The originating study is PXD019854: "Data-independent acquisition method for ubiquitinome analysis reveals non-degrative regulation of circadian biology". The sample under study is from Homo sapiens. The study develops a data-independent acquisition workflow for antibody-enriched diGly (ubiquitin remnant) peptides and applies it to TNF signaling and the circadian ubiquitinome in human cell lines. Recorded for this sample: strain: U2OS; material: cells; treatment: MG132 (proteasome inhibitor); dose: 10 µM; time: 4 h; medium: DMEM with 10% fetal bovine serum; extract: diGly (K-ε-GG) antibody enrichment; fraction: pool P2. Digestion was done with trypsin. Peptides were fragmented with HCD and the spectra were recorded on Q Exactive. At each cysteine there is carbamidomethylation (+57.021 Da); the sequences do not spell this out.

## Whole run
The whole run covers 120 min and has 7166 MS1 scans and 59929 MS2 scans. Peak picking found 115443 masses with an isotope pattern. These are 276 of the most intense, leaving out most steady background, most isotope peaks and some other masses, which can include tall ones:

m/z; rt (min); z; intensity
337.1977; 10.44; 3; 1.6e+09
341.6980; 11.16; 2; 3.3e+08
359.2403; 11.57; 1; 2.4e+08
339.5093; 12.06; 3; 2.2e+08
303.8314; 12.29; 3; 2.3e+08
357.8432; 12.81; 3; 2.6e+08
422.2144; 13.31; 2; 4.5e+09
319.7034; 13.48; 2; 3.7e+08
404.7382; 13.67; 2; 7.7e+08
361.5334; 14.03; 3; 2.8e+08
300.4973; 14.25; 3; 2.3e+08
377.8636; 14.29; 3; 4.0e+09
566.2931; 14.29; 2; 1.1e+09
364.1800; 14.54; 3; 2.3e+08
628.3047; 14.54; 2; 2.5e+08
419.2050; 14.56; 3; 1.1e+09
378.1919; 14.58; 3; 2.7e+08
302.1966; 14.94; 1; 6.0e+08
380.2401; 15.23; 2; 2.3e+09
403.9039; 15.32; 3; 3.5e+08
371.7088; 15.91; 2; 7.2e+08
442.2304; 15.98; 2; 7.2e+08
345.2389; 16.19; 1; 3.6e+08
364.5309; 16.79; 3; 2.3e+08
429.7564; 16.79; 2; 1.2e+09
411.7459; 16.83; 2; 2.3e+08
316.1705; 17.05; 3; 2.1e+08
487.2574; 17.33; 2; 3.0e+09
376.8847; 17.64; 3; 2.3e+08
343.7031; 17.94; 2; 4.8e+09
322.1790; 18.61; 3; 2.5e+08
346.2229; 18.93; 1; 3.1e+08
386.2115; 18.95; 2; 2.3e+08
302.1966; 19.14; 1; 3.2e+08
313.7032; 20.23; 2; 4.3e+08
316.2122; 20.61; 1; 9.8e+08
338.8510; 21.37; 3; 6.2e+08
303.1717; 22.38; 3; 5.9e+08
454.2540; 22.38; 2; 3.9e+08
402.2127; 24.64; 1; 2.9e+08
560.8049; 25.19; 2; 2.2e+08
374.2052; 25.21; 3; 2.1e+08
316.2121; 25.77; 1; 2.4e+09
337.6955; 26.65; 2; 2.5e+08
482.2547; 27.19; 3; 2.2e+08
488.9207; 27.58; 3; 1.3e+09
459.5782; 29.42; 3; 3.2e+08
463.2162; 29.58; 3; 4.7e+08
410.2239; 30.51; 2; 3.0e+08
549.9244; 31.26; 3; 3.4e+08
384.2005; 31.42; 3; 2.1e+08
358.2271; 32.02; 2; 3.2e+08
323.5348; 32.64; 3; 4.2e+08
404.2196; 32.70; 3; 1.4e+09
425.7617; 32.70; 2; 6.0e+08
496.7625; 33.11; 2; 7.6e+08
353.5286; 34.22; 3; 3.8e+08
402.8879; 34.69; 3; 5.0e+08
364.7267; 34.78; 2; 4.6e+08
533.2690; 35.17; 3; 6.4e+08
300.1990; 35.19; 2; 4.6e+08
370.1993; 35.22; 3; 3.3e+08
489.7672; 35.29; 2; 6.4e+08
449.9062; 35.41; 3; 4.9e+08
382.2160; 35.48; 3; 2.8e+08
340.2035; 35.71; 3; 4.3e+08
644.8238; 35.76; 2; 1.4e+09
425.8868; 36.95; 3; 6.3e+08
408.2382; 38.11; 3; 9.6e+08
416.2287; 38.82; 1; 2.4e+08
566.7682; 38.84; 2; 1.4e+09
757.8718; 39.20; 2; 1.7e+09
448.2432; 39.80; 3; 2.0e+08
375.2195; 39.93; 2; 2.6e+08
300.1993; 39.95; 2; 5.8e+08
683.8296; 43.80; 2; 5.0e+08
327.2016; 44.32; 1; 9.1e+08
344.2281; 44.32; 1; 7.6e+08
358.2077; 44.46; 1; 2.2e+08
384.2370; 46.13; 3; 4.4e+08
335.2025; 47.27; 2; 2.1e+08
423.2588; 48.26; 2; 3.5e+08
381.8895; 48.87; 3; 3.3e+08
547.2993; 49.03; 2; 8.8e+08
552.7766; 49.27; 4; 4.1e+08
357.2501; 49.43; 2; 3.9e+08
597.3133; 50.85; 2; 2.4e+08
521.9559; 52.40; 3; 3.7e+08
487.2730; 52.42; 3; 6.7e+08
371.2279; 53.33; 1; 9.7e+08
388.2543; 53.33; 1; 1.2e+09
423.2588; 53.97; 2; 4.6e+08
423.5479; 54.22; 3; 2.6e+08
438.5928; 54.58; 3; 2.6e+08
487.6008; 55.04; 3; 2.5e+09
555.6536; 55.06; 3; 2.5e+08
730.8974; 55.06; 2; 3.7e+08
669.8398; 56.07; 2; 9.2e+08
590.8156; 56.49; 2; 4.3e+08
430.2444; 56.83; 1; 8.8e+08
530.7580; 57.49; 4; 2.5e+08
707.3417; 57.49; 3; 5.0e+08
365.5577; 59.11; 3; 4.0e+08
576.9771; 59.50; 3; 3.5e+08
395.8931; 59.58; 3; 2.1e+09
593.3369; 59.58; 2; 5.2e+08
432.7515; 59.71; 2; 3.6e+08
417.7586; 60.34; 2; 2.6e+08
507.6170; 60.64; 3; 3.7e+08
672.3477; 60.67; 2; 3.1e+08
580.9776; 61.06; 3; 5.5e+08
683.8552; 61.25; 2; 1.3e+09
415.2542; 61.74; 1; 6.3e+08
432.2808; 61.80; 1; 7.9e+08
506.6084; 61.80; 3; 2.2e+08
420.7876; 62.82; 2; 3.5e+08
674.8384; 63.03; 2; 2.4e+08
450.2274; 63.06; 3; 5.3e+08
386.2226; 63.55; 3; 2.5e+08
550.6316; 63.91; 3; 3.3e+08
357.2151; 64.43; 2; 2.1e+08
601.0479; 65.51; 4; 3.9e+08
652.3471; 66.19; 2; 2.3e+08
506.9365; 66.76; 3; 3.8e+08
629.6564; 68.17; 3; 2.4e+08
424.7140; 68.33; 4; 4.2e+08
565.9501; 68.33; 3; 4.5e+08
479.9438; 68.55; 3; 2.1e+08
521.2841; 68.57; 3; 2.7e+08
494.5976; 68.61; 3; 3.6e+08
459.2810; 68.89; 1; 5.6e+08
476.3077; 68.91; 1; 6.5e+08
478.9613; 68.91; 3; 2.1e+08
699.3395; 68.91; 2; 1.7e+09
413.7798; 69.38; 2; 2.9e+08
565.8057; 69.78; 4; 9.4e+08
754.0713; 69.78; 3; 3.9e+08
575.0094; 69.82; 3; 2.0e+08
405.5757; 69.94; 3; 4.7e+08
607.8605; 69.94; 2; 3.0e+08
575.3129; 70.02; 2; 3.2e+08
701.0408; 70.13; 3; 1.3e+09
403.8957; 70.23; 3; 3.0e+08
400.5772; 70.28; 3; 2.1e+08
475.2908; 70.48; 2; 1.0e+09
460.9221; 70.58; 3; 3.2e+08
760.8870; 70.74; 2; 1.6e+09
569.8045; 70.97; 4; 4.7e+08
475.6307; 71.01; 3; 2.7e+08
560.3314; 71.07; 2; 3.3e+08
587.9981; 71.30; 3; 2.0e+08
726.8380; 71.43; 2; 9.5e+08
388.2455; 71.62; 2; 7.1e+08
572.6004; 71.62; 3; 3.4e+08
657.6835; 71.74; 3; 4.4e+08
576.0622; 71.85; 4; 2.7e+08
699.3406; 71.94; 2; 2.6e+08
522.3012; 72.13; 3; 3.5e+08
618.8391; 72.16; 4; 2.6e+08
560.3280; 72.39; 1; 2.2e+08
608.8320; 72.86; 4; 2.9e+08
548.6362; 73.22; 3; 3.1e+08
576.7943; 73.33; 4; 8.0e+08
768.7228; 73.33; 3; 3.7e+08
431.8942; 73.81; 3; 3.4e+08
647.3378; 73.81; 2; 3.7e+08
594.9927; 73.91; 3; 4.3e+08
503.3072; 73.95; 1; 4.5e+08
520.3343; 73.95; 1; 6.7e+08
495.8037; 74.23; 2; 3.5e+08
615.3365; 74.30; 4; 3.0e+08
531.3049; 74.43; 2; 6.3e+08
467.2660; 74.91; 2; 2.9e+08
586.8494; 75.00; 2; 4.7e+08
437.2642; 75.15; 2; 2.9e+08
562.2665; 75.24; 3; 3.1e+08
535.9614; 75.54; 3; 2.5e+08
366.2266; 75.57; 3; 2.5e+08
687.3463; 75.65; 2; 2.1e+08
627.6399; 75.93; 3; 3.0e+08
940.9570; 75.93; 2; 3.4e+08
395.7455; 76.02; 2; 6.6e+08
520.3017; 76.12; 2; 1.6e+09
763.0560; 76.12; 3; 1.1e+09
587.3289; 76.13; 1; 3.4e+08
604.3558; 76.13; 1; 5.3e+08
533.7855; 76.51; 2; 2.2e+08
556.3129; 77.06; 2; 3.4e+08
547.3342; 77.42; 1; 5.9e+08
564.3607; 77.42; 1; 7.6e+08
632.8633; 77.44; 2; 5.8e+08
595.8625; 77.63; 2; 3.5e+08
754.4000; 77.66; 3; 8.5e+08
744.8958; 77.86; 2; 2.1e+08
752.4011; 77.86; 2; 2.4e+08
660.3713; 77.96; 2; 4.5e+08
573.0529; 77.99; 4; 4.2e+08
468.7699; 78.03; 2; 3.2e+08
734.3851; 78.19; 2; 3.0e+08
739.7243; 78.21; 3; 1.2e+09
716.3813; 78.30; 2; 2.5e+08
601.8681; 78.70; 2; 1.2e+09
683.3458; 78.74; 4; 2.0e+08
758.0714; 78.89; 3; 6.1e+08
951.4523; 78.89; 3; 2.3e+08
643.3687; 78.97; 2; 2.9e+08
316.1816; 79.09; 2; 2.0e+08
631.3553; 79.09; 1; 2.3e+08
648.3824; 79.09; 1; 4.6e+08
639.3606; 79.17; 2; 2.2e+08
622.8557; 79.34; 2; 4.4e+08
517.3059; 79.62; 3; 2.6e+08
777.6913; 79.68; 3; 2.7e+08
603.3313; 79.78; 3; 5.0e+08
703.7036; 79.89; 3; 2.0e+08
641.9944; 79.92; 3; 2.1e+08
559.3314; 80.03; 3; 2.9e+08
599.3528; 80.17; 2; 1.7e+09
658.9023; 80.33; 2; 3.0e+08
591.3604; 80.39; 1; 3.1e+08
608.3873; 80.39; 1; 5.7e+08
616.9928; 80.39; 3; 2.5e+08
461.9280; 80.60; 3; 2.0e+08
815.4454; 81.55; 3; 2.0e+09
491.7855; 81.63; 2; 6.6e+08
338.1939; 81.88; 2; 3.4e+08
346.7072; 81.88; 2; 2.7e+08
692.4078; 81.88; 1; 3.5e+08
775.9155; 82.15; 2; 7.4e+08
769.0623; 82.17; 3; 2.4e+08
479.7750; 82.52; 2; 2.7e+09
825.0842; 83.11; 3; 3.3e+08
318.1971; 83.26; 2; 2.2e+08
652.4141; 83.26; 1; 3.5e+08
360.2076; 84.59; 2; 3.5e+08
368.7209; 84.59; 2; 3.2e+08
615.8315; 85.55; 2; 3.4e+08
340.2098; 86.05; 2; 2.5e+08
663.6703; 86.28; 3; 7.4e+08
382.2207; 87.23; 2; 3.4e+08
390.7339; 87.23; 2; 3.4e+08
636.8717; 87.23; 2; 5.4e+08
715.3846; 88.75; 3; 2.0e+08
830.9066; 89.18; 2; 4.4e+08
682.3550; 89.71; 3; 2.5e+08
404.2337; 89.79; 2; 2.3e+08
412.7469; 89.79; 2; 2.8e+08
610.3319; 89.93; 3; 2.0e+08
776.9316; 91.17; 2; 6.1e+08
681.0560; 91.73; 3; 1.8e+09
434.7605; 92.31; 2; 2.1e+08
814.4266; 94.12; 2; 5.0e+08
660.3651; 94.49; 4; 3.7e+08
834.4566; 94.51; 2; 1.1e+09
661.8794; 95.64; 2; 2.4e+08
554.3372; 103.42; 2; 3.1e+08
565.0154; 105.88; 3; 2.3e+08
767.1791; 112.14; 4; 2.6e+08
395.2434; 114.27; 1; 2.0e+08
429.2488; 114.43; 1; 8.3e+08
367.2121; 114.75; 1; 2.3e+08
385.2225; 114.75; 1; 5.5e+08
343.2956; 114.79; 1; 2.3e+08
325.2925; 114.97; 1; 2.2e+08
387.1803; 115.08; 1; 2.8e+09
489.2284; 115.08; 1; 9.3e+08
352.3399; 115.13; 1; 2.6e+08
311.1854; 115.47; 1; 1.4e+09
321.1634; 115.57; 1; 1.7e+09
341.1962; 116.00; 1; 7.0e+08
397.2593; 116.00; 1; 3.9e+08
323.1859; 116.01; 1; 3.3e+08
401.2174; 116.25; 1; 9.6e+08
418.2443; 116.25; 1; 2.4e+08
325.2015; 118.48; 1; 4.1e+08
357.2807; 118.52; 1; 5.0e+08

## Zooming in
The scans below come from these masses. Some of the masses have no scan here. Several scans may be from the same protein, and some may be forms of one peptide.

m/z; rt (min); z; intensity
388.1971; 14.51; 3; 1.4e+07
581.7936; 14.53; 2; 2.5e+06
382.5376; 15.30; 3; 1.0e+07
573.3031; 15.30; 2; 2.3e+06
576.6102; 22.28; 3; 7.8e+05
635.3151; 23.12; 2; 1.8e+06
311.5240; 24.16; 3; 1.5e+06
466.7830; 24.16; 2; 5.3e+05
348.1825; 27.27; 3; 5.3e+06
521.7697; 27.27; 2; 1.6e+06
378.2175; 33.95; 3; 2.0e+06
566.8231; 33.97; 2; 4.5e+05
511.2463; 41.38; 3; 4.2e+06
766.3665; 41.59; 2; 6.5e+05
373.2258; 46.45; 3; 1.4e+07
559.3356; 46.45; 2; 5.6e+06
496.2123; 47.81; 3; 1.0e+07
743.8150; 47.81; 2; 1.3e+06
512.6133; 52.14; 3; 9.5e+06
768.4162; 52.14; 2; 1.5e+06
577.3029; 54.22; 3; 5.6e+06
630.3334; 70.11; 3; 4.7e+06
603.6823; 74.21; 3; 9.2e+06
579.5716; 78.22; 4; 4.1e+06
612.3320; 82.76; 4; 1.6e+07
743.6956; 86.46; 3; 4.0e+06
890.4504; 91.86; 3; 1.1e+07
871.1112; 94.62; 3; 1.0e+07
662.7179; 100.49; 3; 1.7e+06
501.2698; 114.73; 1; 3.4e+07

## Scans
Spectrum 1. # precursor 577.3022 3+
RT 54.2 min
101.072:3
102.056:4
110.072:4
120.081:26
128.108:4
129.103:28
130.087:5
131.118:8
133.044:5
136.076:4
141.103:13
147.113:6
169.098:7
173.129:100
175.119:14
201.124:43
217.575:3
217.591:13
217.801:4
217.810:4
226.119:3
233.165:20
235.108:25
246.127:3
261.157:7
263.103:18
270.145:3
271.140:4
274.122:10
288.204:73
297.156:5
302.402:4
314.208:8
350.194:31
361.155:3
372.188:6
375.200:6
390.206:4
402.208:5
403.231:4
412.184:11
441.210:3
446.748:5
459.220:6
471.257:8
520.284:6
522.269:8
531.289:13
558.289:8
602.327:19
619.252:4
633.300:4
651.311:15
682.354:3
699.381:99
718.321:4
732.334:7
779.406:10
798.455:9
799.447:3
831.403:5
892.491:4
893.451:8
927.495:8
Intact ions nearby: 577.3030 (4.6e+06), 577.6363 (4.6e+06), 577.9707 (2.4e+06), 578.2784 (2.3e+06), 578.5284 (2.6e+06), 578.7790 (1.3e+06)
ID: SILCSK(+114.04)EVPAQDLR (almost certain, 99%)
From: Cell division cycle 7-related protein kinase (CDC7, O00311)
Peaks accounted for: 175.119 = y1 | 288.204 = y2 | 403.231 = y3 | 531.289 = y4 | 602.327 = y5 | 699.381 = y6 | 350.194 = y6++ | 798.455 = y7 | 927.495 = y8 | 201.124 = b2 | 314.208 = b3 | 402.208 = b6++ | 682.354 = y6-NH3 | 173.129 = a2 | 141.103 = PA-CO internal | 169.098 = PA internal | 246.127 = LC-CO internal | 274.122 = LC internal | 297.156 = PAQ internal | 361.155 = LCS internal | 372.188 = K(+114.04)E internal | 412.184 = PAQD internal | 441.210 = SK(+114.04)E-H2O internal | 459.220 = SK(+114.04)E internal | 471.257 = K(+114.04)EV internal | 558.289 = SK(+114.04)EV internal | 619.252 = CSK(+114.04)E internal | 101.072 = Imm-Q | 102.056 = Imm-E | 133.044 = Imm-C(cam)

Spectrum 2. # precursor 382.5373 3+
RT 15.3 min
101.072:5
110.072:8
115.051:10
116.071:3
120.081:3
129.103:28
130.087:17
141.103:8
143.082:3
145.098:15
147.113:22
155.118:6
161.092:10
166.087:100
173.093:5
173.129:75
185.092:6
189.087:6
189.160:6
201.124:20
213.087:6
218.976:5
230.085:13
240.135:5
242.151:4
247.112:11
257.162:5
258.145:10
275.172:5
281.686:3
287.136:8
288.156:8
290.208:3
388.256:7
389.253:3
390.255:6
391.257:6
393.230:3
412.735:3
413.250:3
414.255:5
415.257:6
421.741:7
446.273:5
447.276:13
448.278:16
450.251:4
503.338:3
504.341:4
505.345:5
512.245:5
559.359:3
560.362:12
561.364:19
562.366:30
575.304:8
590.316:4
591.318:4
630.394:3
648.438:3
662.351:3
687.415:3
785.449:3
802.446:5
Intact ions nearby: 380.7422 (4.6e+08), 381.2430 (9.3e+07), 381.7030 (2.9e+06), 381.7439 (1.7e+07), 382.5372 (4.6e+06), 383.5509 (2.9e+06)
ID: VM(+15.99)PDGK(+114.04)IQK (highly likely, 90%)
From: Phenylalanine--tRNA ligase beta subunit (FARSB, Q9NSD9)
Peaks accounted for: 147.113 = y1 | 275.172 = y2 | 388.256 = y3 | 630.394 = y4 | 687.415 = y5 | 802.446 = y6 | 450.251 = y7++ | 247.112 = b2 | 129.103 = y1-H2O | 130.087 = y1-NH3 | 257.162 = y2-H2O | 258.145 = y2-NH3 | 101.072 = Imm-Q

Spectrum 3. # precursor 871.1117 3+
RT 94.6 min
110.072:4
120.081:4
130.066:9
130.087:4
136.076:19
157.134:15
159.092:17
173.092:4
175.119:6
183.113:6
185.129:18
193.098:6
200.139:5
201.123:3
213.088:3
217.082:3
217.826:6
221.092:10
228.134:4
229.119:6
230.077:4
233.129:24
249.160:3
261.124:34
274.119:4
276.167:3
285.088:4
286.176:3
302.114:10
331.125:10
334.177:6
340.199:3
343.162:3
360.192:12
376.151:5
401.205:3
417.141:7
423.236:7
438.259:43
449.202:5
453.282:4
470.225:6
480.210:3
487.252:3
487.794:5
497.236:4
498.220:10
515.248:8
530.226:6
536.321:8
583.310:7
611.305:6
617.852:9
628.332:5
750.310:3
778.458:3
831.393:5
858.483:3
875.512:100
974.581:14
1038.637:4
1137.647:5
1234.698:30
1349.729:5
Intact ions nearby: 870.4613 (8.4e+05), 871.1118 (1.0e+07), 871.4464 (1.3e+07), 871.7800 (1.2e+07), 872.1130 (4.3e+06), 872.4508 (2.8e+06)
ID: LATDNIGYIDWDPYVPK(+114.04)IFTR (almost certain, 99%)
From: Proteasome activator complex subunit 4 (PSME4, Q14997)
Peaks accounted for: 175.119 = y1 | 276.167 = y2 | 423.236 = y3 | 536.321 = y4 | 778.458 = y5 | 875.512 = y6 | 438.259 = y6++ | 974.581 = y7 | 487.794 = y7++ | 1137.647 = y8 | 1234.698 = y9 | 617.852 = y9++ | 1349.729 = y10 | 185.129 = b2 | 286.176 = b3 | 401.205 = b4 | 515.248 = b5 | 628.332 = b6 | 858.483 = y6-NH3 | 497.236 = b5-H2O | 498.220 = b5-NH3 | 611.305 = b6-NH3 | 831.393 = b8-NH3 | 157.134 = a2 | 487.252 = a5 | 173.092 = AT internal | 193.098 = GY-CO internal | 200.139 = NI-CO internal | 201.123 = ID-CO internal | 213.088 = DP internal | 217.082 = TD internal | 221.092 = GY internal | 228.134 = NI internal | 229.119 = ID internal | 230.077 = DN internal | 233.129 = PY-CO internal | 261.124 = PY internal | 274.119 = DW-CO internal | 302.114 = DW internal | 331.125 = TDN internal | 334.177 = IGY internal | 340.199 = PK(+114.04) internal | 343.162 = DNI internal | 360.192 = PYV internal | 376.151 = DPY internal | 417.141 = DWD internal | 449.202 = GYID internal | 453.282 = PK(+114.04)I internal | 530.226 = IDWD internal | 120.081 = Imm-F | 136.076 = Imm-Y | 159.092 = Imm-W

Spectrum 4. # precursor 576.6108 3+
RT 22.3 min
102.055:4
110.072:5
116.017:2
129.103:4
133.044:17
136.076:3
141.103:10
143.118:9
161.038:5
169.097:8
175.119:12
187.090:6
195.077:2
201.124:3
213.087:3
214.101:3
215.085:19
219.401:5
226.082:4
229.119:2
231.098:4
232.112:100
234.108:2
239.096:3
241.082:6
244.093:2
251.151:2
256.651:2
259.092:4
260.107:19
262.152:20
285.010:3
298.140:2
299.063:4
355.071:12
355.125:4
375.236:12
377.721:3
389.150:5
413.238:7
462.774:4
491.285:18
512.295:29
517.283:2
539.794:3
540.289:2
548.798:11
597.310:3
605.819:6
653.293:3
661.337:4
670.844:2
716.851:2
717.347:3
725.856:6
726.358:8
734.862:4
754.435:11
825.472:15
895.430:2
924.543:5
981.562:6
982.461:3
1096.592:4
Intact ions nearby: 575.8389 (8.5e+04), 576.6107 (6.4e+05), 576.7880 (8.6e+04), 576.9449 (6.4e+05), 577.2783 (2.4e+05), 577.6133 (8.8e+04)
ID: no reliable match

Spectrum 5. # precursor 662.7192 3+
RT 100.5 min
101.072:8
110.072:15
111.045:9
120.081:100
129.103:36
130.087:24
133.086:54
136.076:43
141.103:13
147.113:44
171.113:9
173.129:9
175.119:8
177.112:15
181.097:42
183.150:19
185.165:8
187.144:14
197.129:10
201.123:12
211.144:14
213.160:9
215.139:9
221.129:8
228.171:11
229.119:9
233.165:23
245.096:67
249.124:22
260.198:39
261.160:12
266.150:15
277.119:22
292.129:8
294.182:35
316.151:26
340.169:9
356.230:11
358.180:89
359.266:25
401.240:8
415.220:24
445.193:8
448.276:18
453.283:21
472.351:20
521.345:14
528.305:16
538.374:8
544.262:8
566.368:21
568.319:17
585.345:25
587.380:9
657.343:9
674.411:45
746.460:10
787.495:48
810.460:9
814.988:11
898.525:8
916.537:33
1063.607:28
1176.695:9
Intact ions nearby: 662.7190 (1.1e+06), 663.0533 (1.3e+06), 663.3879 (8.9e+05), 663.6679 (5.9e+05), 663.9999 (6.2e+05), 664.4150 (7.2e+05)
ID: M(+15.99)PLPLK(+114.04)LFEISDIVIK (almost certain, 99%)
From: Phenylalanine--tRNA ligase beta subunit (FARSB, Q9NSD9)
Peaks accounted for: 147.113 = y1 | 260.198 = y2 | 359.266 = y3 | 472.351 = y4 | 587.380 = y5 | 674.411 = y6 | 787.495 = y7 | 916.537 = y8 | 1063.607 = y9 | 1176.695 = y10 | 814.988 = y13++ | 245.096 = b2 | 358.180 = b3 | 568.319 = b5 | 810.460 = b6 | 129.103 = y1-H2O | 130.087 = y1-NH3 | 898.525 = y8-H2O | 181.097 = b2-CH4SO | 294.182 = b3-CH4SO | 340.169 = b3-H2O | 746.460 = b6-CH4SO | 173.129 = IS-CO internal | 183.150 = PL-CO internal | 185.165 = IV-CO internal | 201.123 = IS internal | 211.144 = PL internal | 213.160 = IV internal | 229.119 = DI internal | 233.165 = LF-CO internal | 249.124 = FE-CO internal | 261.160 = LF internal | 277.119 = FE internal | 316.151 = ISD internal | 356.230 = LK(+114.04) internal | 415.220 = SDIV internal | 445.193 = EISD internal | 453.283 = PLK(+114.04) internal | 566.368 = LPLK(+114.04) internal | 120.081 = Imm-F

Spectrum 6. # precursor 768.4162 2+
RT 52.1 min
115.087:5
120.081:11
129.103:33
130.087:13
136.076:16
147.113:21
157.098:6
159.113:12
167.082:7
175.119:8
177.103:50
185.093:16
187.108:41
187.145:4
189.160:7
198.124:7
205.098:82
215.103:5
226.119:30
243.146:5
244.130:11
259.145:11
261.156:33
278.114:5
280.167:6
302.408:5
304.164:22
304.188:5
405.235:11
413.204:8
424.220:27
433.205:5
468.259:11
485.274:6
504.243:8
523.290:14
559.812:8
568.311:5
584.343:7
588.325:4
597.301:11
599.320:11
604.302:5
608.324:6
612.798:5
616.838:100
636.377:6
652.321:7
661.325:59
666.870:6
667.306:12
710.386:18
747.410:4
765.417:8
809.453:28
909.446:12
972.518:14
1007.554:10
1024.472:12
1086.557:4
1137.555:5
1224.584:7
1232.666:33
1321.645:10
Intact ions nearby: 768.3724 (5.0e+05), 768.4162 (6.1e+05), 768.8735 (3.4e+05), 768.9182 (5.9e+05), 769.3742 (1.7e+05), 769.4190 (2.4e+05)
ID: GFVPQK(+114.04)EIVYNK (almost certain, 99%)
From: Proteasome activator complex subunit 4 (PSME4, Q14997)
Peaks accounted for: 147.113 = y1 | 261.156 = y2 | 424.220 = y3 | 523.290 = y4 | 636.377 = y5 | 765.417 = y6 | 1007.554 = y7 | 568.311 = y8++ | 1232.666 = y9 | 616.838 = y9++ | 205.098 = b2 | 304.164 = b3 | 129.103 = y1-H2O | 130.087 = y1-NH3 | 243.146 = y2-H2O | 244.130 = y2-NH3 | 747.410 = y6-H2O | 608.324 = y9-NH3++ | 177.103 = a2 | 198.124 = PQ-CO internal | 226.119 = PQ internal | 278.114 = YN internal | 468.259 = PQK(+114.04) internal | 485.274 = K(+114.04)EI internal | 584.343 = K(+114.04)EIV internal | 597.301 = PQK(+114.04)E internal | 710.386 = PQK(+114.04)EI internal | 809.453 = PQK(+114.04)EIV internal | 120.081 = Imm-F | 136.076 = Imm-Y

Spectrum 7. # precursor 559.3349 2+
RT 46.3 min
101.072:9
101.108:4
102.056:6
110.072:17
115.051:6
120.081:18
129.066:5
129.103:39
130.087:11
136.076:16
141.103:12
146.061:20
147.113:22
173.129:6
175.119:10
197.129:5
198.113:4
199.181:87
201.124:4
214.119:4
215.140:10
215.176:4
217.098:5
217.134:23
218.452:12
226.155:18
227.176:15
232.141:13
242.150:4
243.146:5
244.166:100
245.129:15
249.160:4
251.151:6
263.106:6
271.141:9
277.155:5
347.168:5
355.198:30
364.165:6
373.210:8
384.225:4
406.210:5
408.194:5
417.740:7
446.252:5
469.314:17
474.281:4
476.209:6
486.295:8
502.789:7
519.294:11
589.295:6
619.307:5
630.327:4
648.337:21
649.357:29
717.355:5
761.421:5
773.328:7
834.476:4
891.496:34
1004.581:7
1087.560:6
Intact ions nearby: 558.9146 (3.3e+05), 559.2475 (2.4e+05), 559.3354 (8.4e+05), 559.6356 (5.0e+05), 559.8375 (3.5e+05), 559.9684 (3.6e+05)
ID: LLK(+114.04)YLEPK (almost certain, 99%)
From: Proteasome activator complex subunit 4 (PSME4, Q14997)
Peaks accounted for: 147.113 = y1 | 244.166 = y2 | 373.210 = y3 | 486.295 = y4 | 649.357 = y5 | 891.496 = y6 | 446.252 = y6++ | 1004.581 = y7 | 502.789 = y7++ | 227.176 = b2 | 469.314 = b3 | 129.103 = y1-H2O | 130.087 = y1-NH3 | 226.155 = y2-H2O | 355.198 = y3-H2O | 199.181 = a2 | 249.160 = YL-CO internal | 277.155 = YL internal | 406.210 = K(+114.04)Y internal | 519.294 = LK(+114.04)Y internal | 648.337 = K(+114.04)YLE internal | 101.108 = Imm-K | 102.056 = Imm-E | 136.076 = Imm-Y

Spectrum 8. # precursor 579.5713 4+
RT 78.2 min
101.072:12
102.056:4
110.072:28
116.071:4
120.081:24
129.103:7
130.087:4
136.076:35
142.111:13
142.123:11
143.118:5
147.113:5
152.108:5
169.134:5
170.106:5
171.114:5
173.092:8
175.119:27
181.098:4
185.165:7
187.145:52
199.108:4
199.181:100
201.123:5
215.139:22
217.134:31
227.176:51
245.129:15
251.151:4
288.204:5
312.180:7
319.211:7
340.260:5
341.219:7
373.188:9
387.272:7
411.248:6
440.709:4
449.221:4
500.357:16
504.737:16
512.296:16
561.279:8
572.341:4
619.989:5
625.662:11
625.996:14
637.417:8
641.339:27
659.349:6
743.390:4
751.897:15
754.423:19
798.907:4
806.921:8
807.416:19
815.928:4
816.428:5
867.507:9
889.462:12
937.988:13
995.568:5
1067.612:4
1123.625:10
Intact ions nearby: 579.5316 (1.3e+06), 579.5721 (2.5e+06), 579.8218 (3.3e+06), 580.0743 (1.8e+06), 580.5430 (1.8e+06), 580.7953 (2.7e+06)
ID: LILTPFQGQGHGAQLLETVHR (almost certain, 99%)
From: Histone acetyltransferase type B catalytic subunit (HAT1, O14929)
Peaks accounted for: 175.119 = y1 | 312.180 = y2 | 411.248 = y3 | 512.296 = y4 | 641.339 = y5 | 754.423 = y6 | 867.507 = y7 | 995.568 = y8 | 1123.625 = y10 | 751.897 = y14++ | 815.928 = y15++ | 889.462 = y16++ | 937.988 = y17++ | 625.662 = y17+++ | 227.176 = b2 | 340.260 = b3 | 743.390 = y14-NH3++ | 806.921 = y15-H2O++ | 807.416 = y15-NH3++ | 199.181 = a2 | 171.114 = TP-CO internal | 181.098 = TP-H2O internal | 187.145 = LT-CO internal | 199.108 = TP internal | 201.123 = TV internal | 215.139 = LT internal | 217.134 = PF-CO internal | 245.129 = PF internal | 373.188 = PFQ internal | 101.072 = Imm-Q | 102.056 = Imm-E | 110.072 = Imm-H | 120.081 = Imm-F | 625.996 = y17+++ M+1 | 816.428 = y15++ M+1

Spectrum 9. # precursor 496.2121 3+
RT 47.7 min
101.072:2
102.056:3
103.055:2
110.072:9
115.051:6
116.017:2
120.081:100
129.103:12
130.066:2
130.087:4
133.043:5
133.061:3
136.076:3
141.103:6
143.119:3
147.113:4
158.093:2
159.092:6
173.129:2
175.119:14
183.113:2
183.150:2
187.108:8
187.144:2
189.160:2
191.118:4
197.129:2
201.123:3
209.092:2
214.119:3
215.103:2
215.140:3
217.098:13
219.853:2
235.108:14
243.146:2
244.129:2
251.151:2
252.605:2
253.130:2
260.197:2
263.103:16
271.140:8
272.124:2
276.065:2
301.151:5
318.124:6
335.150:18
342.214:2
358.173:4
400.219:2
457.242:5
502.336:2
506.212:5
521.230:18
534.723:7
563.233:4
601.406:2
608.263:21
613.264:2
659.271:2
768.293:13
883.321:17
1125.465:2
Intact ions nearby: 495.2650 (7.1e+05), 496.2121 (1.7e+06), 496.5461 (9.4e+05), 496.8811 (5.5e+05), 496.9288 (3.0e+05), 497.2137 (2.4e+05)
ID: FDVK(+114.04)DCSWCR (almost certain, 99%)
From: Leucine-zipper-like transcriptional regulator 1 (LZTR1, Q8N653)
Peaks accounted for: 175.119 = y1 | 335.150 = y2 | 521.230 = y3 | 608.263 = y4 | 768.293 = y5 | 883.321 = y6 | 1125.465 = y7 | 563.233 = y7++ | 263.103 = b2 | 158.093 = y1-NH3 | 318.124 = y2-NH3 | 252.605 = y3-NH3++ | 235.108 = a2 | 187.108 = DV-CO internal | 215.103 = DV internal | 276.065 = DC internal | 342.214 = VK(+114.04) internal | 358.173 = K(+114.04)D internal | 457.242 = DVK(+114.04) internal | 120.081 = Imm-F | 133.043 = Imm-C(cam) | 159.092 = Imm-W

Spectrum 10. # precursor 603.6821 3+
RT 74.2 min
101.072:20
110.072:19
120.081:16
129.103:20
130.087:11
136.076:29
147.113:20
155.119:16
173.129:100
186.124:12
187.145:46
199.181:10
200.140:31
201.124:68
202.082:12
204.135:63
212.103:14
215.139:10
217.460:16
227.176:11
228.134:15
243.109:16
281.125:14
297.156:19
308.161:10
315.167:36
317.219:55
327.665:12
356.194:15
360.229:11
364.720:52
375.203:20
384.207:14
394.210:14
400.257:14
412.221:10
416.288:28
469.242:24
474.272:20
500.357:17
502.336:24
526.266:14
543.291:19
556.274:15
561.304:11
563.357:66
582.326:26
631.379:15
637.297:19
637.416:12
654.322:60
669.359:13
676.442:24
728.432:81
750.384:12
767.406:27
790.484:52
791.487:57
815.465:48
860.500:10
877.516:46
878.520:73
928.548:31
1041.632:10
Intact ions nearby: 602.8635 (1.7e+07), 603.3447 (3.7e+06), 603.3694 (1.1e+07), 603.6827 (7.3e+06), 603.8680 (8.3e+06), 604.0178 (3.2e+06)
ID: NPSINQILLSPEK(+114.04)IK isolated at M+1 (almost certain, 99%)
From: Proteasome activator complex subunit 4 (PSME4, Q14997)
Peaks accounted for: 147.113 = y1 | 502.336 = y3 | 631.379 = y4 | 728.432 = y5 | 364.720 = y5++ | 815.465 = y6 | 928.548 = y7 | 1041.632 = y8 | 212.103 = b2 | 412.221 = b4 | 526.266 = b5 | 654.322 = b6 | 767.406 = b7 | 129.103 = y1-H2O | 130.087 = y1-NH3 | 281.125 = b3-H2O | 394.210 = b4-H2O | 637.297 = b6-NH3 | 750.384 = b7-NH3 | 297.156 = SIN-H2O internal | 315.167 = SIN internal | 356.194 = INQ internal | 469.242 = PEK(+114.04) internal | 556.274 = SPEK(+114.04) internal | 582.326 = PEK(+114.04)I internal | 101.072 = Imm-Q

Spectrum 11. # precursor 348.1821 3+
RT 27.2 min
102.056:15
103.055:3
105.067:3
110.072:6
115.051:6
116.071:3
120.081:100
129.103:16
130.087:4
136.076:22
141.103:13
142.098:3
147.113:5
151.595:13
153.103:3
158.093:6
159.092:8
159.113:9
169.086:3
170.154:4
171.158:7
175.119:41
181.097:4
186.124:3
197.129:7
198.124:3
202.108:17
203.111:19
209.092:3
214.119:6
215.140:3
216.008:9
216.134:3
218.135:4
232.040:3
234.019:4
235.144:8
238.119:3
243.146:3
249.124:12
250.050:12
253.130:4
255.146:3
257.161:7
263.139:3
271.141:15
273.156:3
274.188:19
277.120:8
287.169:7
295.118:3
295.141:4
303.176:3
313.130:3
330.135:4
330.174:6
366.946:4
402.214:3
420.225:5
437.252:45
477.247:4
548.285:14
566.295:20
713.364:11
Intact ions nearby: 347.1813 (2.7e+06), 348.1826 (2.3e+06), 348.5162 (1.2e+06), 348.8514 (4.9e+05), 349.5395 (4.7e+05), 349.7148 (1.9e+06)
ID: SK(+114.04)FEYVR (almost certain, 99%)
From: Probable tRNA(His) guanylyltransferase (THG1L, Q9NWX6)
Peaks accounted for: 175.119 = y1 | 274.188 = y2 | 437.252 = y3 | 566.295 = y4 | 713.364 = y5 | 477.247 = b3 | 158.093 = y1-NH3 | 257.161 = y2-NH3 | 420.225 = y3-NH3 | 548.285 = y4-H2O | 235.144 = YV-CO internal | 249.124 = FE-CO internal | 263.139 = YV internal | 277.120 = FE internal | 102.056 = Imm-E | 120.081 = Imm-F | 136.076 = Imm-Y

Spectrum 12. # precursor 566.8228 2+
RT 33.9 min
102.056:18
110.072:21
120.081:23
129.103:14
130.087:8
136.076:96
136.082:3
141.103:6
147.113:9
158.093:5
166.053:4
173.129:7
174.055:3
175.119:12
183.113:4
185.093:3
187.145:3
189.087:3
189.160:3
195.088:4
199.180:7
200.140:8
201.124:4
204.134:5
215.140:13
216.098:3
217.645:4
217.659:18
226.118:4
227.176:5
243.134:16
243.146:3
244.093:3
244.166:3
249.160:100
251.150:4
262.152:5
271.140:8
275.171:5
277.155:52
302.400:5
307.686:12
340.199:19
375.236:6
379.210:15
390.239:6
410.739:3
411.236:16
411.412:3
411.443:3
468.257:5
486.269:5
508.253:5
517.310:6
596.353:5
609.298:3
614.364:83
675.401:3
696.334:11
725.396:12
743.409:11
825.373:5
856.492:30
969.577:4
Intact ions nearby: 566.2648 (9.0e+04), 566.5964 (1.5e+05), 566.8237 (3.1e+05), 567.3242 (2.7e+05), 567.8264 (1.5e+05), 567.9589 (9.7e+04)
ID: YLLEPK(+114.04)AGK (almost certain, 99%)
From: Peroxisomal membrane protein 11A (PEX11A, O75192)
Peaks accounted for: 147.113 = y1 | 204.134 = y2 | 275.171 = y3 | 517.310 = y4 | 614.364 = y5 | 307.686 = y5++ | 743.409 = y6 | 856.492 = y7 | 969.577 = y8 | 277.155 = b2 | 390.239 = b3 | 129.103 = y1-H2O | 130.087 = y1-NH3 | 725.396 = y6-H2O | 249.160 = a2 | 199.180 = LL-CO internal | 215.140 = LE-CO internal | 227.176 = LL internal | 243.134 = LE internal | 340.199 = PK(+114.04) internal | 411.236 = PK(+114.04)A internal | 468.257 = PK(+114.04)AG internal | 102.056 = Imm-E | 136.076 = Imm-Y

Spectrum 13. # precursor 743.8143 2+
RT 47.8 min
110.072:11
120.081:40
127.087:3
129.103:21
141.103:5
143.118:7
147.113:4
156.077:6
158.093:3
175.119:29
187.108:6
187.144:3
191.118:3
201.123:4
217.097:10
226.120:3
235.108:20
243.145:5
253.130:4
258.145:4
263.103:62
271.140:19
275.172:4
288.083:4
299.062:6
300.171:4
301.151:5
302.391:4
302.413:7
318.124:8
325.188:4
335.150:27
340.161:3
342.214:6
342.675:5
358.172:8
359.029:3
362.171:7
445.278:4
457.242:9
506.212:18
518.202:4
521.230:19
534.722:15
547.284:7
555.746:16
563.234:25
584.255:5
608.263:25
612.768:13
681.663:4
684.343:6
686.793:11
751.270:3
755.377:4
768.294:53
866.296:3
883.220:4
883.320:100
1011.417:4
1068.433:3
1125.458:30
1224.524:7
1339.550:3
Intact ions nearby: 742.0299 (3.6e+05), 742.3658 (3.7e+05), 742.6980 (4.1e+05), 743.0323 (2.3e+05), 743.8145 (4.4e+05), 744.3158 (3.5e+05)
The same neutral mass as scan 9, at another charge and at about the same time. Shared peaks include scan 9's y1, y2, y3, y4, y5, y6, y7 and y7++.
ID: FDVK(+114.04)DCSWCR (almost certain, 99%)
From: Leucine-zipper-like transcriptional regulator 1 (LZTR1, Q8N653)
Peaks accounted for: 175.119 = y1 | 335.150 = y2 | 521.230 = y3 | 608.263 = y4 | 768.294 = y5 | 883.320 = y6 | 1125.458 = y7 | 563.234 = y7++ | 1224.524 = y8 | 612.768 = y8++ | 1339.550 = y9 | 263.103 = b2 | 362.171 = b3 | 158.093 = y1-NH3 | 318.124 = y2-NH3 | 751.270 = y5-NH3 | 866.296 = y6-NH3 | 235.108 = a2 | 342.214 = VK(+114.04) internal | 358.172 = K(+114.04)D internal | 457.242 = DVK(+114.04) internal | 518.202 = K(+114.04)DC internal | 120.081 = Imm-F

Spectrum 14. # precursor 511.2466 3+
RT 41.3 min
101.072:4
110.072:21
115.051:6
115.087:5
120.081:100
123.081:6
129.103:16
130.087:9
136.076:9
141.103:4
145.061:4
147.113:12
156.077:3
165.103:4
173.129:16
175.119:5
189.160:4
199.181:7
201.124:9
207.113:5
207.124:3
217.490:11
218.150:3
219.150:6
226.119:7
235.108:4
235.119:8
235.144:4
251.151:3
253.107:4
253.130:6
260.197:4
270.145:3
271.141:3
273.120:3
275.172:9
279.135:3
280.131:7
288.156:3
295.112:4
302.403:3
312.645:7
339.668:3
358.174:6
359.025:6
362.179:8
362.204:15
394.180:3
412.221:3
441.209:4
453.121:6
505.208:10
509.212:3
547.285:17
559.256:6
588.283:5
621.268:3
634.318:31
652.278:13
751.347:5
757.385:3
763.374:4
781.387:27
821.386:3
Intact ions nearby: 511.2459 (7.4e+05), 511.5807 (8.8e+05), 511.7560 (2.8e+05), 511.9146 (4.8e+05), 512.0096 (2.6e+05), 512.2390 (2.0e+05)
ID: DK(+114.04)M(+15.99)FVFSGQSGAK (almost certain, 99%)
From: Leucine-zipper-like transcriptional regulator 1 (LZTR1, Q8N653)
Peaks accounted for: 147.113 = y1 | 218.150 = y2 | 275.172 = y3 | 362.204 = y4 | 547.285 = y6 | 634.318 = y7 | 781.387 = y8 | 358.174 = b2 | 505.208 = b3 | 253.107 = b3++ | 652.278 = b4 | 751.347 = b5 | 129.103 = y1-H2O | 130.087 = y1-NH3 | 201.124 = y2-NH3 | 763.374 = y8-H2O | 441.209 = b3-CH4SO | 588.283 = b4-CH4SO | 145.061 = SG internal | 207.113 = FS-CO internal | 235.108 = FS internal | 273.120 = SGQ internal | 295.112 = M(+15.99)F internal | 394.180 = M(+15.99)FV internal | 101.072 = Imm-Q | 120.081 = Imm-F

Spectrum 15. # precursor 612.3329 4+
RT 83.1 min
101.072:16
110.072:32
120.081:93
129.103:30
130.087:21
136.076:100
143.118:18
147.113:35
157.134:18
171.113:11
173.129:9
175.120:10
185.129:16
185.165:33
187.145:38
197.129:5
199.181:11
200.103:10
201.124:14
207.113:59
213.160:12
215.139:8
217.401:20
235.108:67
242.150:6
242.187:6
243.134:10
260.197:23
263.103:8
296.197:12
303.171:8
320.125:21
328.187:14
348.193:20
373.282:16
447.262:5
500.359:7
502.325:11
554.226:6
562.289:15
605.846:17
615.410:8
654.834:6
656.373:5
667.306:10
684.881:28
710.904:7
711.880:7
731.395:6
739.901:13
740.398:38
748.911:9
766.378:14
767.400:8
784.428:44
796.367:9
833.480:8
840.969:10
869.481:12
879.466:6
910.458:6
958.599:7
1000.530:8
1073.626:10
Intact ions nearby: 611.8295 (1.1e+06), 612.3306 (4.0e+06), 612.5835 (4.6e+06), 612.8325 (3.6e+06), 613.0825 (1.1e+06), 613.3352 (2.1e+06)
ID: YALVDFGLAQGTHDTK(+114.04)IELLK (almost certain, 99%)
From: Cell division cycle 7-related protein kinase (CDC7, O00311)
Peaks accounted for: 147.113 = y1 | 260.197 = y2 | 373.282 = y3 | 187.145 = y3++ | 502.325 = y4 | 615.410 = y5 | 958.599 = y7 | 1073.626 = y8 | 605.846 = y9++ | 656.373 = y10++ | 684.881 = y11++ | 748.911 = y12++ | 784.428 = y13++ | 840.969 = y14++ | 869.481 = y15++ | 1000.530 = y17++ | 235.108 = b2 | 348.193 = b3 | 447.262 = b4 | 562.289 = b5 | 766.378 = b7 | 879.466 = b8 | 767.400 = b20+++ | 129.103 = y1-H2O | 130.087 = y1-NH3 | 242.187 = y2-H2O | 739.901 = y12-H2O++ | 740.398 = y12-NH3++ | 207.113 = a2 | 143.118 = GL-CO internal | 157.134 = AL-CO internal | 171.113 = GL internal | 185.129 = AL internal | 185.165 = LV-CO internal | 200.103 = AQ internal | 213.160 = LV internal | 215.139 = IE-CO internal | 242.150 = GLA internal | 243.134 = IE internal | 263.103 = DF internal | 320.125 = DFG internal | 328.187 = LVD internal | 101.072 = Imm-Q | 110.072 = Imm-H | 120.081 = Imm-F | 136.076 = Imm-Y

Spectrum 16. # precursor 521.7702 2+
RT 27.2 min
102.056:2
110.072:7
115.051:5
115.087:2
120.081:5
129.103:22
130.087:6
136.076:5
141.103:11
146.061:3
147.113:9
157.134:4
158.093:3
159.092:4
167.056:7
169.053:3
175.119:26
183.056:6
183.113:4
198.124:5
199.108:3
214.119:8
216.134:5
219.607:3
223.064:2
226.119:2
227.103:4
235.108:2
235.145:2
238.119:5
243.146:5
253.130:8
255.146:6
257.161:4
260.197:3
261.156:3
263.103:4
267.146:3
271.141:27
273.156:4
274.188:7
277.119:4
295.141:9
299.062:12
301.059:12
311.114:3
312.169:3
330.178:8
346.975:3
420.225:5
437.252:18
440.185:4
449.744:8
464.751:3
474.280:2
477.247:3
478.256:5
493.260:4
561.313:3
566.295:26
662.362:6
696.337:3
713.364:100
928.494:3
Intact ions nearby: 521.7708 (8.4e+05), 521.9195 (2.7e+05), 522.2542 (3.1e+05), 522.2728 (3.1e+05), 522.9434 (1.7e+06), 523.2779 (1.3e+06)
Same neutral mass as scan 11, at another charge and at about the same time. The peaks in common include scan 11's b3, y1, y2, y3, y4 and y5.
ID: SK(+114.04)FEYVR (almost certain, 99%)
From: Probable tRNA(His) guanylyltransferase (THG1L, Q9NWX6)
Peaks accounted for: 175.119 = y1 | 274.188 = y2 | 437.252 = y3 | 566.295 = y4 | 713.364 = y5 | 478.256 = y6++ | 330.178 = b2 | 477.247 = b3 | 158.093 = y1-NH3 | 257.161 = y2-NH3 | 420.225 = y3-NH3 | 696.337 = y5-NH3 | 312.169 = b2-H2O | 277.119 = FE internal | 440.185 = FEY internal | 102.056 = Imm-E | 120.081 = Imm-F | 136.076 = Imm-Y

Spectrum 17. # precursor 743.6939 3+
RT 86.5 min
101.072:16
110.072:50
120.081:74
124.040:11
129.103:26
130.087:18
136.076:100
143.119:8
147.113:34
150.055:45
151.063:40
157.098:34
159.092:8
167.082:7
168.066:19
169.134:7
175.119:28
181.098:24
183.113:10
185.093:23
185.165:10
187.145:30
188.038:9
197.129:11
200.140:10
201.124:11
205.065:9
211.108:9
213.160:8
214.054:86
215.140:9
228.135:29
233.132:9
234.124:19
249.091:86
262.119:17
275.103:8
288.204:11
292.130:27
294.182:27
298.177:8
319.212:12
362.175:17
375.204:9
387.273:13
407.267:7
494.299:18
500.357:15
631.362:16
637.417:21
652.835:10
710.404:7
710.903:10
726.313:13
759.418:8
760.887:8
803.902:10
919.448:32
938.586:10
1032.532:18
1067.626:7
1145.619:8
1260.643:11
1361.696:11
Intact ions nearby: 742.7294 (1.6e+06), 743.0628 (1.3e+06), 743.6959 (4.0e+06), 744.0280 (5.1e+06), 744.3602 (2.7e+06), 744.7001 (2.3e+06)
ID: TM(+15.99)LNFSSATDLLCQHSLFK (almost certain, 99%)
From: Serine/threonine-protein kinase haspin (HASPIN, Q8TF76)
Peaks accounted for: 147.113 = y1 | 294.182 = y2 | 407.267 = y3 | 494.299 = y4 | 631.362 = y5 | 759.418 = y6 | 919.448 = y7 | 1032.532 = y8 | 1145.619 = y9 | 1260.643 = y10 | 1361.696 = y11 | 803.902 = y14++ | 249.091 = b2 | 362.175 = b3 | 129.103 = y1-H2O | 130.087 = y1-NH3 | 185.093 = b2-CH4SO | 298.177 = b3-CH4SO | 375.204 = LNF internal | 101.072 = Imm-Q | 110.072 = Imm-H | 120.081 = Imm-F

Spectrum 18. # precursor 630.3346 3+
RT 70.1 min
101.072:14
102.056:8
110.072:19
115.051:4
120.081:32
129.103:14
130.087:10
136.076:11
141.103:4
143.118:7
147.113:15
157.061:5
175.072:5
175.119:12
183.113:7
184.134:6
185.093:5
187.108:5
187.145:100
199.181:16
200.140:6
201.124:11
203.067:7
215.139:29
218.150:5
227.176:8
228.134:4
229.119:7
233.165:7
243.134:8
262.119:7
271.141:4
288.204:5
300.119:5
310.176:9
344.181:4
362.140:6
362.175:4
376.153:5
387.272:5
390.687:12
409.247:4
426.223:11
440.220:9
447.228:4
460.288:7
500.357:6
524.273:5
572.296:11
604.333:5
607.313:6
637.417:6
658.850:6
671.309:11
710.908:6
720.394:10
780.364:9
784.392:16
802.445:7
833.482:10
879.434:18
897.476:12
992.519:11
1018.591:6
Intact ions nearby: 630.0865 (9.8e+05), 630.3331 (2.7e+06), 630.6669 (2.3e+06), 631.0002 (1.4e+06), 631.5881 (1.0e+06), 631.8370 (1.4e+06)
ID: K(+114.04)GHVEDVLLIM(+15.99)DVYK (almost certain, 99%)
From: Leucine-zipper-like transcriptional regulator 1 (LZTR1, Q8N653)
Peaks accounted for: 147.113 = y1 | 310.176 = y2 | 409.247 = y3 | 524.273 = y4 | 671.309 = y5 | 784.392 = y6 | 897.476 = y7 | 780.364 = b6 | 390.687 = b6++ | 879.434 = b7 | 440.220 = b7++ | 992.519 = b8 | 129.103 = y1-H2O | 130.087 = y1-NH3 | 607.313 = y5-CH4SO | 720.394 = y6-CH4SO | 833.482 = y7-CH4SO | 362.140 = M(+15.99)DV internal | 376.153 = IM(+15.99)D internal | 102.056 = Imm-E | 110.072 = Imm-H | 136.076 = Imm-Y

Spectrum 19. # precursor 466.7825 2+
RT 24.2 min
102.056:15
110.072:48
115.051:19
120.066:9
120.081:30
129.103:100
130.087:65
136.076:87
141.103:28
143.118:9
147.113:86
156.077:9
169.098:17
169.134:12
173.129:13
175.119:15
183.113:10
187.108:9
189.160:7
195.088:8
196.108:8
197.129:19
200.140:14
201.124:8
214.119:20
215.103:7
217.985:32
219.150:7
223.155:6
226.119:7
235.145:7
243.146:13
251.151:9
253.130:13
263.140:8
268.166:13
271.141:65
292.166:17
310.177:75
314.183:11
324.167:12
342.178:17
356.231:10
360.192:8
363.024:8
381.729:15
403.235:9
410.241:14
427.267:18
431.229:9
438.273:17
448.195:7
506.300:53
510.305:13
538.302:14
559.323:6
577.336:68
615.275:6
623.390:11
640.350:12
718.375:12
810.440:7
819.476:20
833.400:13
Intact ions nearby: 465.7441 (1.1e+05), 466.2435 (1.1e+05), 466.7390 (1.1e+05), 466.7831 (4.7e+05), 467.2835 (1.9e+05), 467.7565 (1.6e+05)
ID: IK(+114.04)APVYK (almost certain, 99%)
From: Phenylalanine--tRNA ligase beta subunit (FARSB, Q9NSD9)
Peaks accounted for: 147.113 = y1 | 310.177 = y2 | 506.300 = y4 | 577.336 = y5 | 819.476 = y6 | 410.241 = y6++ | 356.231 = b2 | 427.267 = b3 | 623.390 = b5 | 129.103 = y1-H2O | 130.087 = y1-NH3 | 292.166 = y2-H2O | 268.166 = APV internal | 360.192 = PVY internal | 431.229 = APVY internal | 510.305 = K(+114.04)APV internal | 136.076 = Imm-Y

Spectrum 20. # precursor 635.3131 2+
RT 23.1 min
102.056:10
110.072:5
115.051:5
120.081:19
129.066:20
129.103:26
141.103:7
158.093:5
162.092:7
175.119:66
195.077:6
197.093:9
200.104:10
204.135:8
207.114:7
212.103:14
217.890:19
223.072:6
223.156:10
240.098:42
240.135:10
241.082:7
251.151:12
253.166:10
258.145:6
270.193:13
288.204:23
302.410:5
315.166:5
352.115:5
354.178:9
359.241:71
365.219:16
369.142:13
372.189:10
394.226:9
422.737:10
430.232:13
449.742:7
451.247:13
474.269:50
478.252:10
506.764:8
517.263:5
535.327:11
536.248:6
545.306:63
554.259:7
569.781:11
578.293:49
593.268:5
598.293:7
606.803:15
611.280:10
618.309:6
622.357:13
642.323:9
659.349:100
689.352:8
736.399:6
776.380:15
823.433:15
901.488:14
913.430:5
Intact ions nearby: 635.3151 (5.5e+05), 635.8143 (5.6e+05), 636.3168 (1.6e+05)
ID: (-17.03)-QQEK(+114.04)NADALR (almost certain, 99%)
From: Proteasome activator complex subunit 4 (PSME4, Q14997)
Peaks accounted for: 175.119 = y1 | 288.204 = y2 | 359.241 = y3 | 474.269 = y4 | 545.306 = y5 | 659.349 = y6 | 901.488 = y7 | 451.247 = y7++ | 240.098 = b2 | 369.142 = b3 | 611.280 = b4 | 158.093 = y1-NH3 | 270.193 = y2-H2O | 642.323 = y6-NH3 | 506.764 = y8-H2O++ | 223.072 = b2-NH3 | 352.115 = b3-NH3 | 593.268 = b4-H2O | 212.103 = a2 | 354.178 = EK(+114.04)-H2O internal | 372.189 = EK(+114.04) internal | 102.056 = Imm-E

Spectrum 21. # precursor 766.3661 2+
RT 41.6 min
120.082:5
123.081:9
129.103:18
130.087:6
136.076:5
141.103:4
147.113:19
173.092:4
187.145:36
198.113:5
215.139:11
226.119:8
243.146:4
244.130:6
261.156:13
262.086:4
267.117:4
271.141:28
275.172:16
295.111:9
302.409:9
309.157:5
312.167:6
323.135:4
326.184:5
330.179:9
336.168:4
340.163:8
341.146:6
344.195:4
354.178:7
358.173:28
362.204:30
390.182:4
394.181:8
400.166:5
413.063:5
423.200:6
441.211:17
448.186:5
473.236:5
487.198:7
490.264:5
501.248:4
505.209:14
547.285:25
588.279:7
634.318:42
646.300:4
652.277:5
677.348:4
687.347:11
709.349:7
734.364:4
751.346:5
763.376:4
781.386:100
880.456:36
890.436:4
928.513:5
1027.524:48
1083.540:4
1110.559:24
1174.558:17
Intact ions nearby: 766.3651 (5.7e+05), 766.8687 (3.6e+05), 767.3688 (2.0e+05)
The same neutral mass as scan 14, in a different charge state and at about the same time. Shared peaks include that scan's b4, b5, y1, y3, y4, y6, y7 and y8.
ID: DK(+114.04)M(+15.99)FVFSGQSGAK (almost certain, 99%)
From: Leucine-zipper-like transcriptional regulator 1 (LZTR1, Q8N653)
Peaks accounted for: 147.113 = y1 | 275.172 = y3 | 362.204 = y4 | 490.264 = y5 | 547.285 = y6 | 634.318 = y7 | 781.386 = y8 | 880.456 = y9 | 1027.524 = y10 | 1174.558 = y11 | 358.173 = b2 | 505.209 = b3 | 652.277 = b4 | 751.346 = b5 | 129.103 = y1-H2O | 130.087 = y1-NH3 | 344.195 = y4-H2O | 473.236 = y5-NH3 | 763.376 = y8-H2O | 1110.559 = y11-CH4SO | 340.163 = b2-H2O | 341.146 = b2-NH3 | 441.211 = b3-CH4SO | 487.198 = b3-H2O | 588.279 = b4-CH4SO | 687.347 = b5-CH4SO | 330.179 = a2 | 734.364 = prec-CH4SO++ | 267.117 = M(+15.99)F-CO internal | 295.111 = M(+15.99)F internal | 390.182 = K(+114.04)M(+15.99) internal | 394.181 = M(+15.99)FV internal | 120.082 = Imm-F

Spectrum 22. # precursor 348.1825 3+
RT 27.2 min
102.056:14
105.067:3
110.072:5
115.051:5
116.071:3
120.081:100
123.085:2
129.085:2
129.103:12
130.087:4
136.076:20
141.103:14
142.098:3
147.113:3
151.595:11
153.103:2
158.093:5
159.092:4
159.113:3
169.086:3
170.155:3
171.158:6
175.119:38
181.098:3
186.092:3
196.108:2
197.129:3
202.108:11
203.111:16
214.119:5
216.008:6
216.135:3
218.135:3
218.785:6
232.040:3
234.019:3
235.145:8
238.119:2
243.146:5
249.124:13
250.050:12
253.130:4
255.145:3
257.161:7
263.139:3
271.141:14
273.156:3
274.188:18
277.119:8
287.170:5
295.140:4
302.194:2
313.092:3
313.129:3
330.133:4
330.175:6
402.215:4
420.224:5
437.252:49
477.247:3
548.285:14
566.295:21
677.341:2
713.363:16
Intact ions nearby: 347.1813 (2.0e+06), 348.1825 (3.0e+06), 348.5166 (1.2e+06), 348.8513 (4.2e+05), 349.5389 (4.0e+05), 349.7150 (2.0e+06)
Same neutral mass as scan 16, at another charge and at about the same time. Shared peaks include that scan's b2, b3, y1, y2, y3, y4 and y5.
ID: SK(+114.04)FEYVR (almost certain, 99%)
From: Probable tRNA(His) guanylyltransferase (THG1L, Q9NWX6)
Peaks accounted for: 175.119 = y1 | 274.188 = y2 | 437.252 = y3 | 566.295 = y4 | 713.363 = y5 | 330.175 = b2 | 477.247 = b3 | 158.093 = y1-NH3 | 257.161 = y2-NH3 | 129.085 = y2-NH3++ | 420.224 = y3-NH3 | 548.285 = y4-H2O | 235.145 = YV-CO internal | 249.124 = FE-CO internal | 263.139 = YV internal | 277.119 = FE internal | 102.056 = Imm-E | 120.081 = Imm-F | 136.076 = Imm-Y

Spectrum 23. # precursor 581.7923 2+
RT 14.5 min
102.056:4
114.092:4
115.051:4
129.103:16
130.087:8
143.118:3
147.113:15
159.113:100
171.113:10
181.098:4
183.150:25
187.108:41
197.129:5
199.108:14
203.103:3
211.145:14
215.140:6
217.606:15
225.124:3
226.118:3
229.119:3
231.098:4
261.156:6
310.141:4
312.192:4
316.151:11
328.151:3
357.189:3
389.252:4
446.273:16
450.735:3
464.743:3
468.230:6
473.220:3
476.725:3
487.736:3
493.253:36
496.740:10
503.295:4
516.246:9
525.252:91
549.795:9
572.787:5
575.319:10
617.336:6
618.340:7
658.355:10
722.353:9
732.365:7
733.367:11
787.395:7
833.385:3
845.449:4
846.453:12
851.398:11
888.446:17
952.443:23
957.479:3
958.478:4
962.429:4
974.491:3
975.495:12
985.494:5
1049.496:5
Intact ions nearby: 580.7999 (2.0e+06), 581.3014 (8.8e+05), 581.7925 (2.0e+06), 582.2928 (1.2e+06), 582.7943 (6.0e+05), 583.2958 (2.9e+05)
ID: LPTEM(+15.99)EGK(+114.04)K (almost certain, 99%)
From: Probable tRNA(His) guanylyltransferase (THG1L, Q9NWX6)
Peaks accounted for: 147.113 = y1 | 389.252 = y2 | 446.273 = y3 | 575.319 = y4 | 722.353 = y5 | 851.398 = y6 | 952.443 = y7 | 476.725 = y7++ | 1049.496 = y8 | 525.252 = y8++ | 211.145 = b2 | 312.192 = b3 | 129.103 = y1-H2O | 130.087 = y1-NH3 | 658.355 = y5-CH4SO | 787.395 = y6-CH4SO | 833.385 = y6-H2O | 888.446 = y7-CH4SO | 985.494 = y8-CH4SO | 493.253 = y8-CH4SO++ | 516.246 = y8-H2O++ | 183.150 = a2 | 549.795 = prec-CH4SO++ | 572.787 = prec-H2O++ | 310.141 = PTE-H2O internal | 328.151 = PTE internal | 102.056 = Imm-E

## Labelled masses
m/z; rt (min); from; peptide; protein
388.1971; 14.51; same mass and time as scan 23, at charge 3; LPTEM(+15.99)EGK(+114.04)K; THG1L
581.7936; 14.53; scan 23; LPTEM(+15.99)EGK(+114.04)K; THG1L
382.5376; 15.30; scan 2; VM(+15.99)PDGK(+114.04)IQK; FARSB
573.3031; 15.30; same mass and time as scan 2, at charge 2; VM(+15.99)PDGK(+114.04)IQK; FARSB
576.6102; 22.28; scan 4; unlabelled; -
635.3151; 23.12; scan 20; (-17.03)-QQEK(+114.04)NADALR; PSME4
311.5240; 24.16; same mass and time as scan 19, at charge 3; IK(+114.04)APVYK; FARSB
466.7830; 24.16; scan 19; IK(+114.04)APVYK; FARSB
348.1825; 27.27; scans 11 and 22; SK(+114.04)FEYVR; THG1L
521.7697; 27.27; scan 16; SK(+114.04)FEYVR; THG1L
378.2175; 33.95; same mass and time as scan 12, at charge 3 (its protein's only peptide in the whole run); YLLEPK(+114.04)AGK; PEX11A (rests on one peptide)
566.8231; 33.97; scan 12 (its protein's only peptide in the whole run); YLLEPK(+114.04)AGK; PEX11A (rests on one peptide)
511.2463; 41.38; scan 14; DK(+114.04)M(+15.99)FVFSGQSGAK; LZTR1
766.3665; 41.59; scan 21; DK(+114.04)M(+15.99)FVFSGQSGAK; LZTR1
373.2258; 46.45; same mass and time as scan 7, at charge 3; LLK(+114.04)YLEPK; PSME4
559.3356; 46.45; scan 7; LLK(+114.04)YLEPK; PSME4
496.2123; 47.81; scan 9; FDVK(+114.04)DCSWCR; LZTR1
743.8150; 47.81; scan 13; FDVK(+114.04)DCSWCR; LZTR1
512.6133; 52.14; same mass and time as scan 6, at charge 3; GFVPQK(+114.04)EIVYNK; PSME4
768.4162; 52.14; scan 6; GFVPQK(+114.04)EIVYNK; PSME4
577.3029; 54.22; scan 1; SILCSK(+114.04)EVPAQDLR; CDC7
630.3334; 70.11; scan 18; K(+114.04)GHVEDVLLIM(+15.99)DVYK; LZTR1
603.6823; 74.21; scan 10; NPSINQILLSPEK(+114.04)IK isolated at M+1; PSME4
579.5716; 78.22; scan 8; LILTPFQGQGHGAQLLETVHR; HAT1
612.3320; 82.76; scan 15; YALVDFGLAQGTHDTK(+114.04)IELLK; CDC7
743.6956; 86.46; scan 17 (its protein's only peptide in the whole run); TM(+15.99)LNFSSATDLLCQHSLFK; HASPIN (rests on one peptide)
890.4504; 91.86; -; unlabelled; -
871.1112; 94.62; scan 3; LATDNIGYIDWDPYVPK(+114.04)IFTR; PSME4
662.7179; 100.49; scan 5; M(+15.99)PLPLK(+114.04)LFEISDIVIK; FARSB
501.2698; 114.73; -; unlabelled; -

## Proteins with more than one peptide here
- Scans 1 and 15: 2 peptides of Cell division cycle 7-related protein kinase (CDC7, O00311). These scans cover residues 192-212 and 446-459 of its 574 residues.
- Scans 2, 5 and 19: 3 peptides of Phenylalanine--tRNA ligase beta subunit (FARSB, Q9NSD9). These scans cover residues 91-97, 99-107 and 468-483 of its 589 residues.
- Scans 3, 6, 7, 10 and 20: 5 peptides of Proteasome activator complex subunit 4 (PSME4, Q14997). These scans cover residues 25-36, 262-282, 1112-1126, 1132-1141 and 1486-1493 of its 1843 residues.
- Scans 9, 13, 14, 18 and 21: 3 peptides of Leucine-zipper-like transcriptional regulator 1 (LZTR1, Q8N653). These scans cover residues 98-107, 238-250 and 538-552 of its 840 residues.
- Scans 11, 16, 22 and 23: 2 peptides of Probable tRNA(His) guanylyltransferase (THG1L, Q9NWX6). These scans cover residues 33-39 and 256-264 of its 298 residues.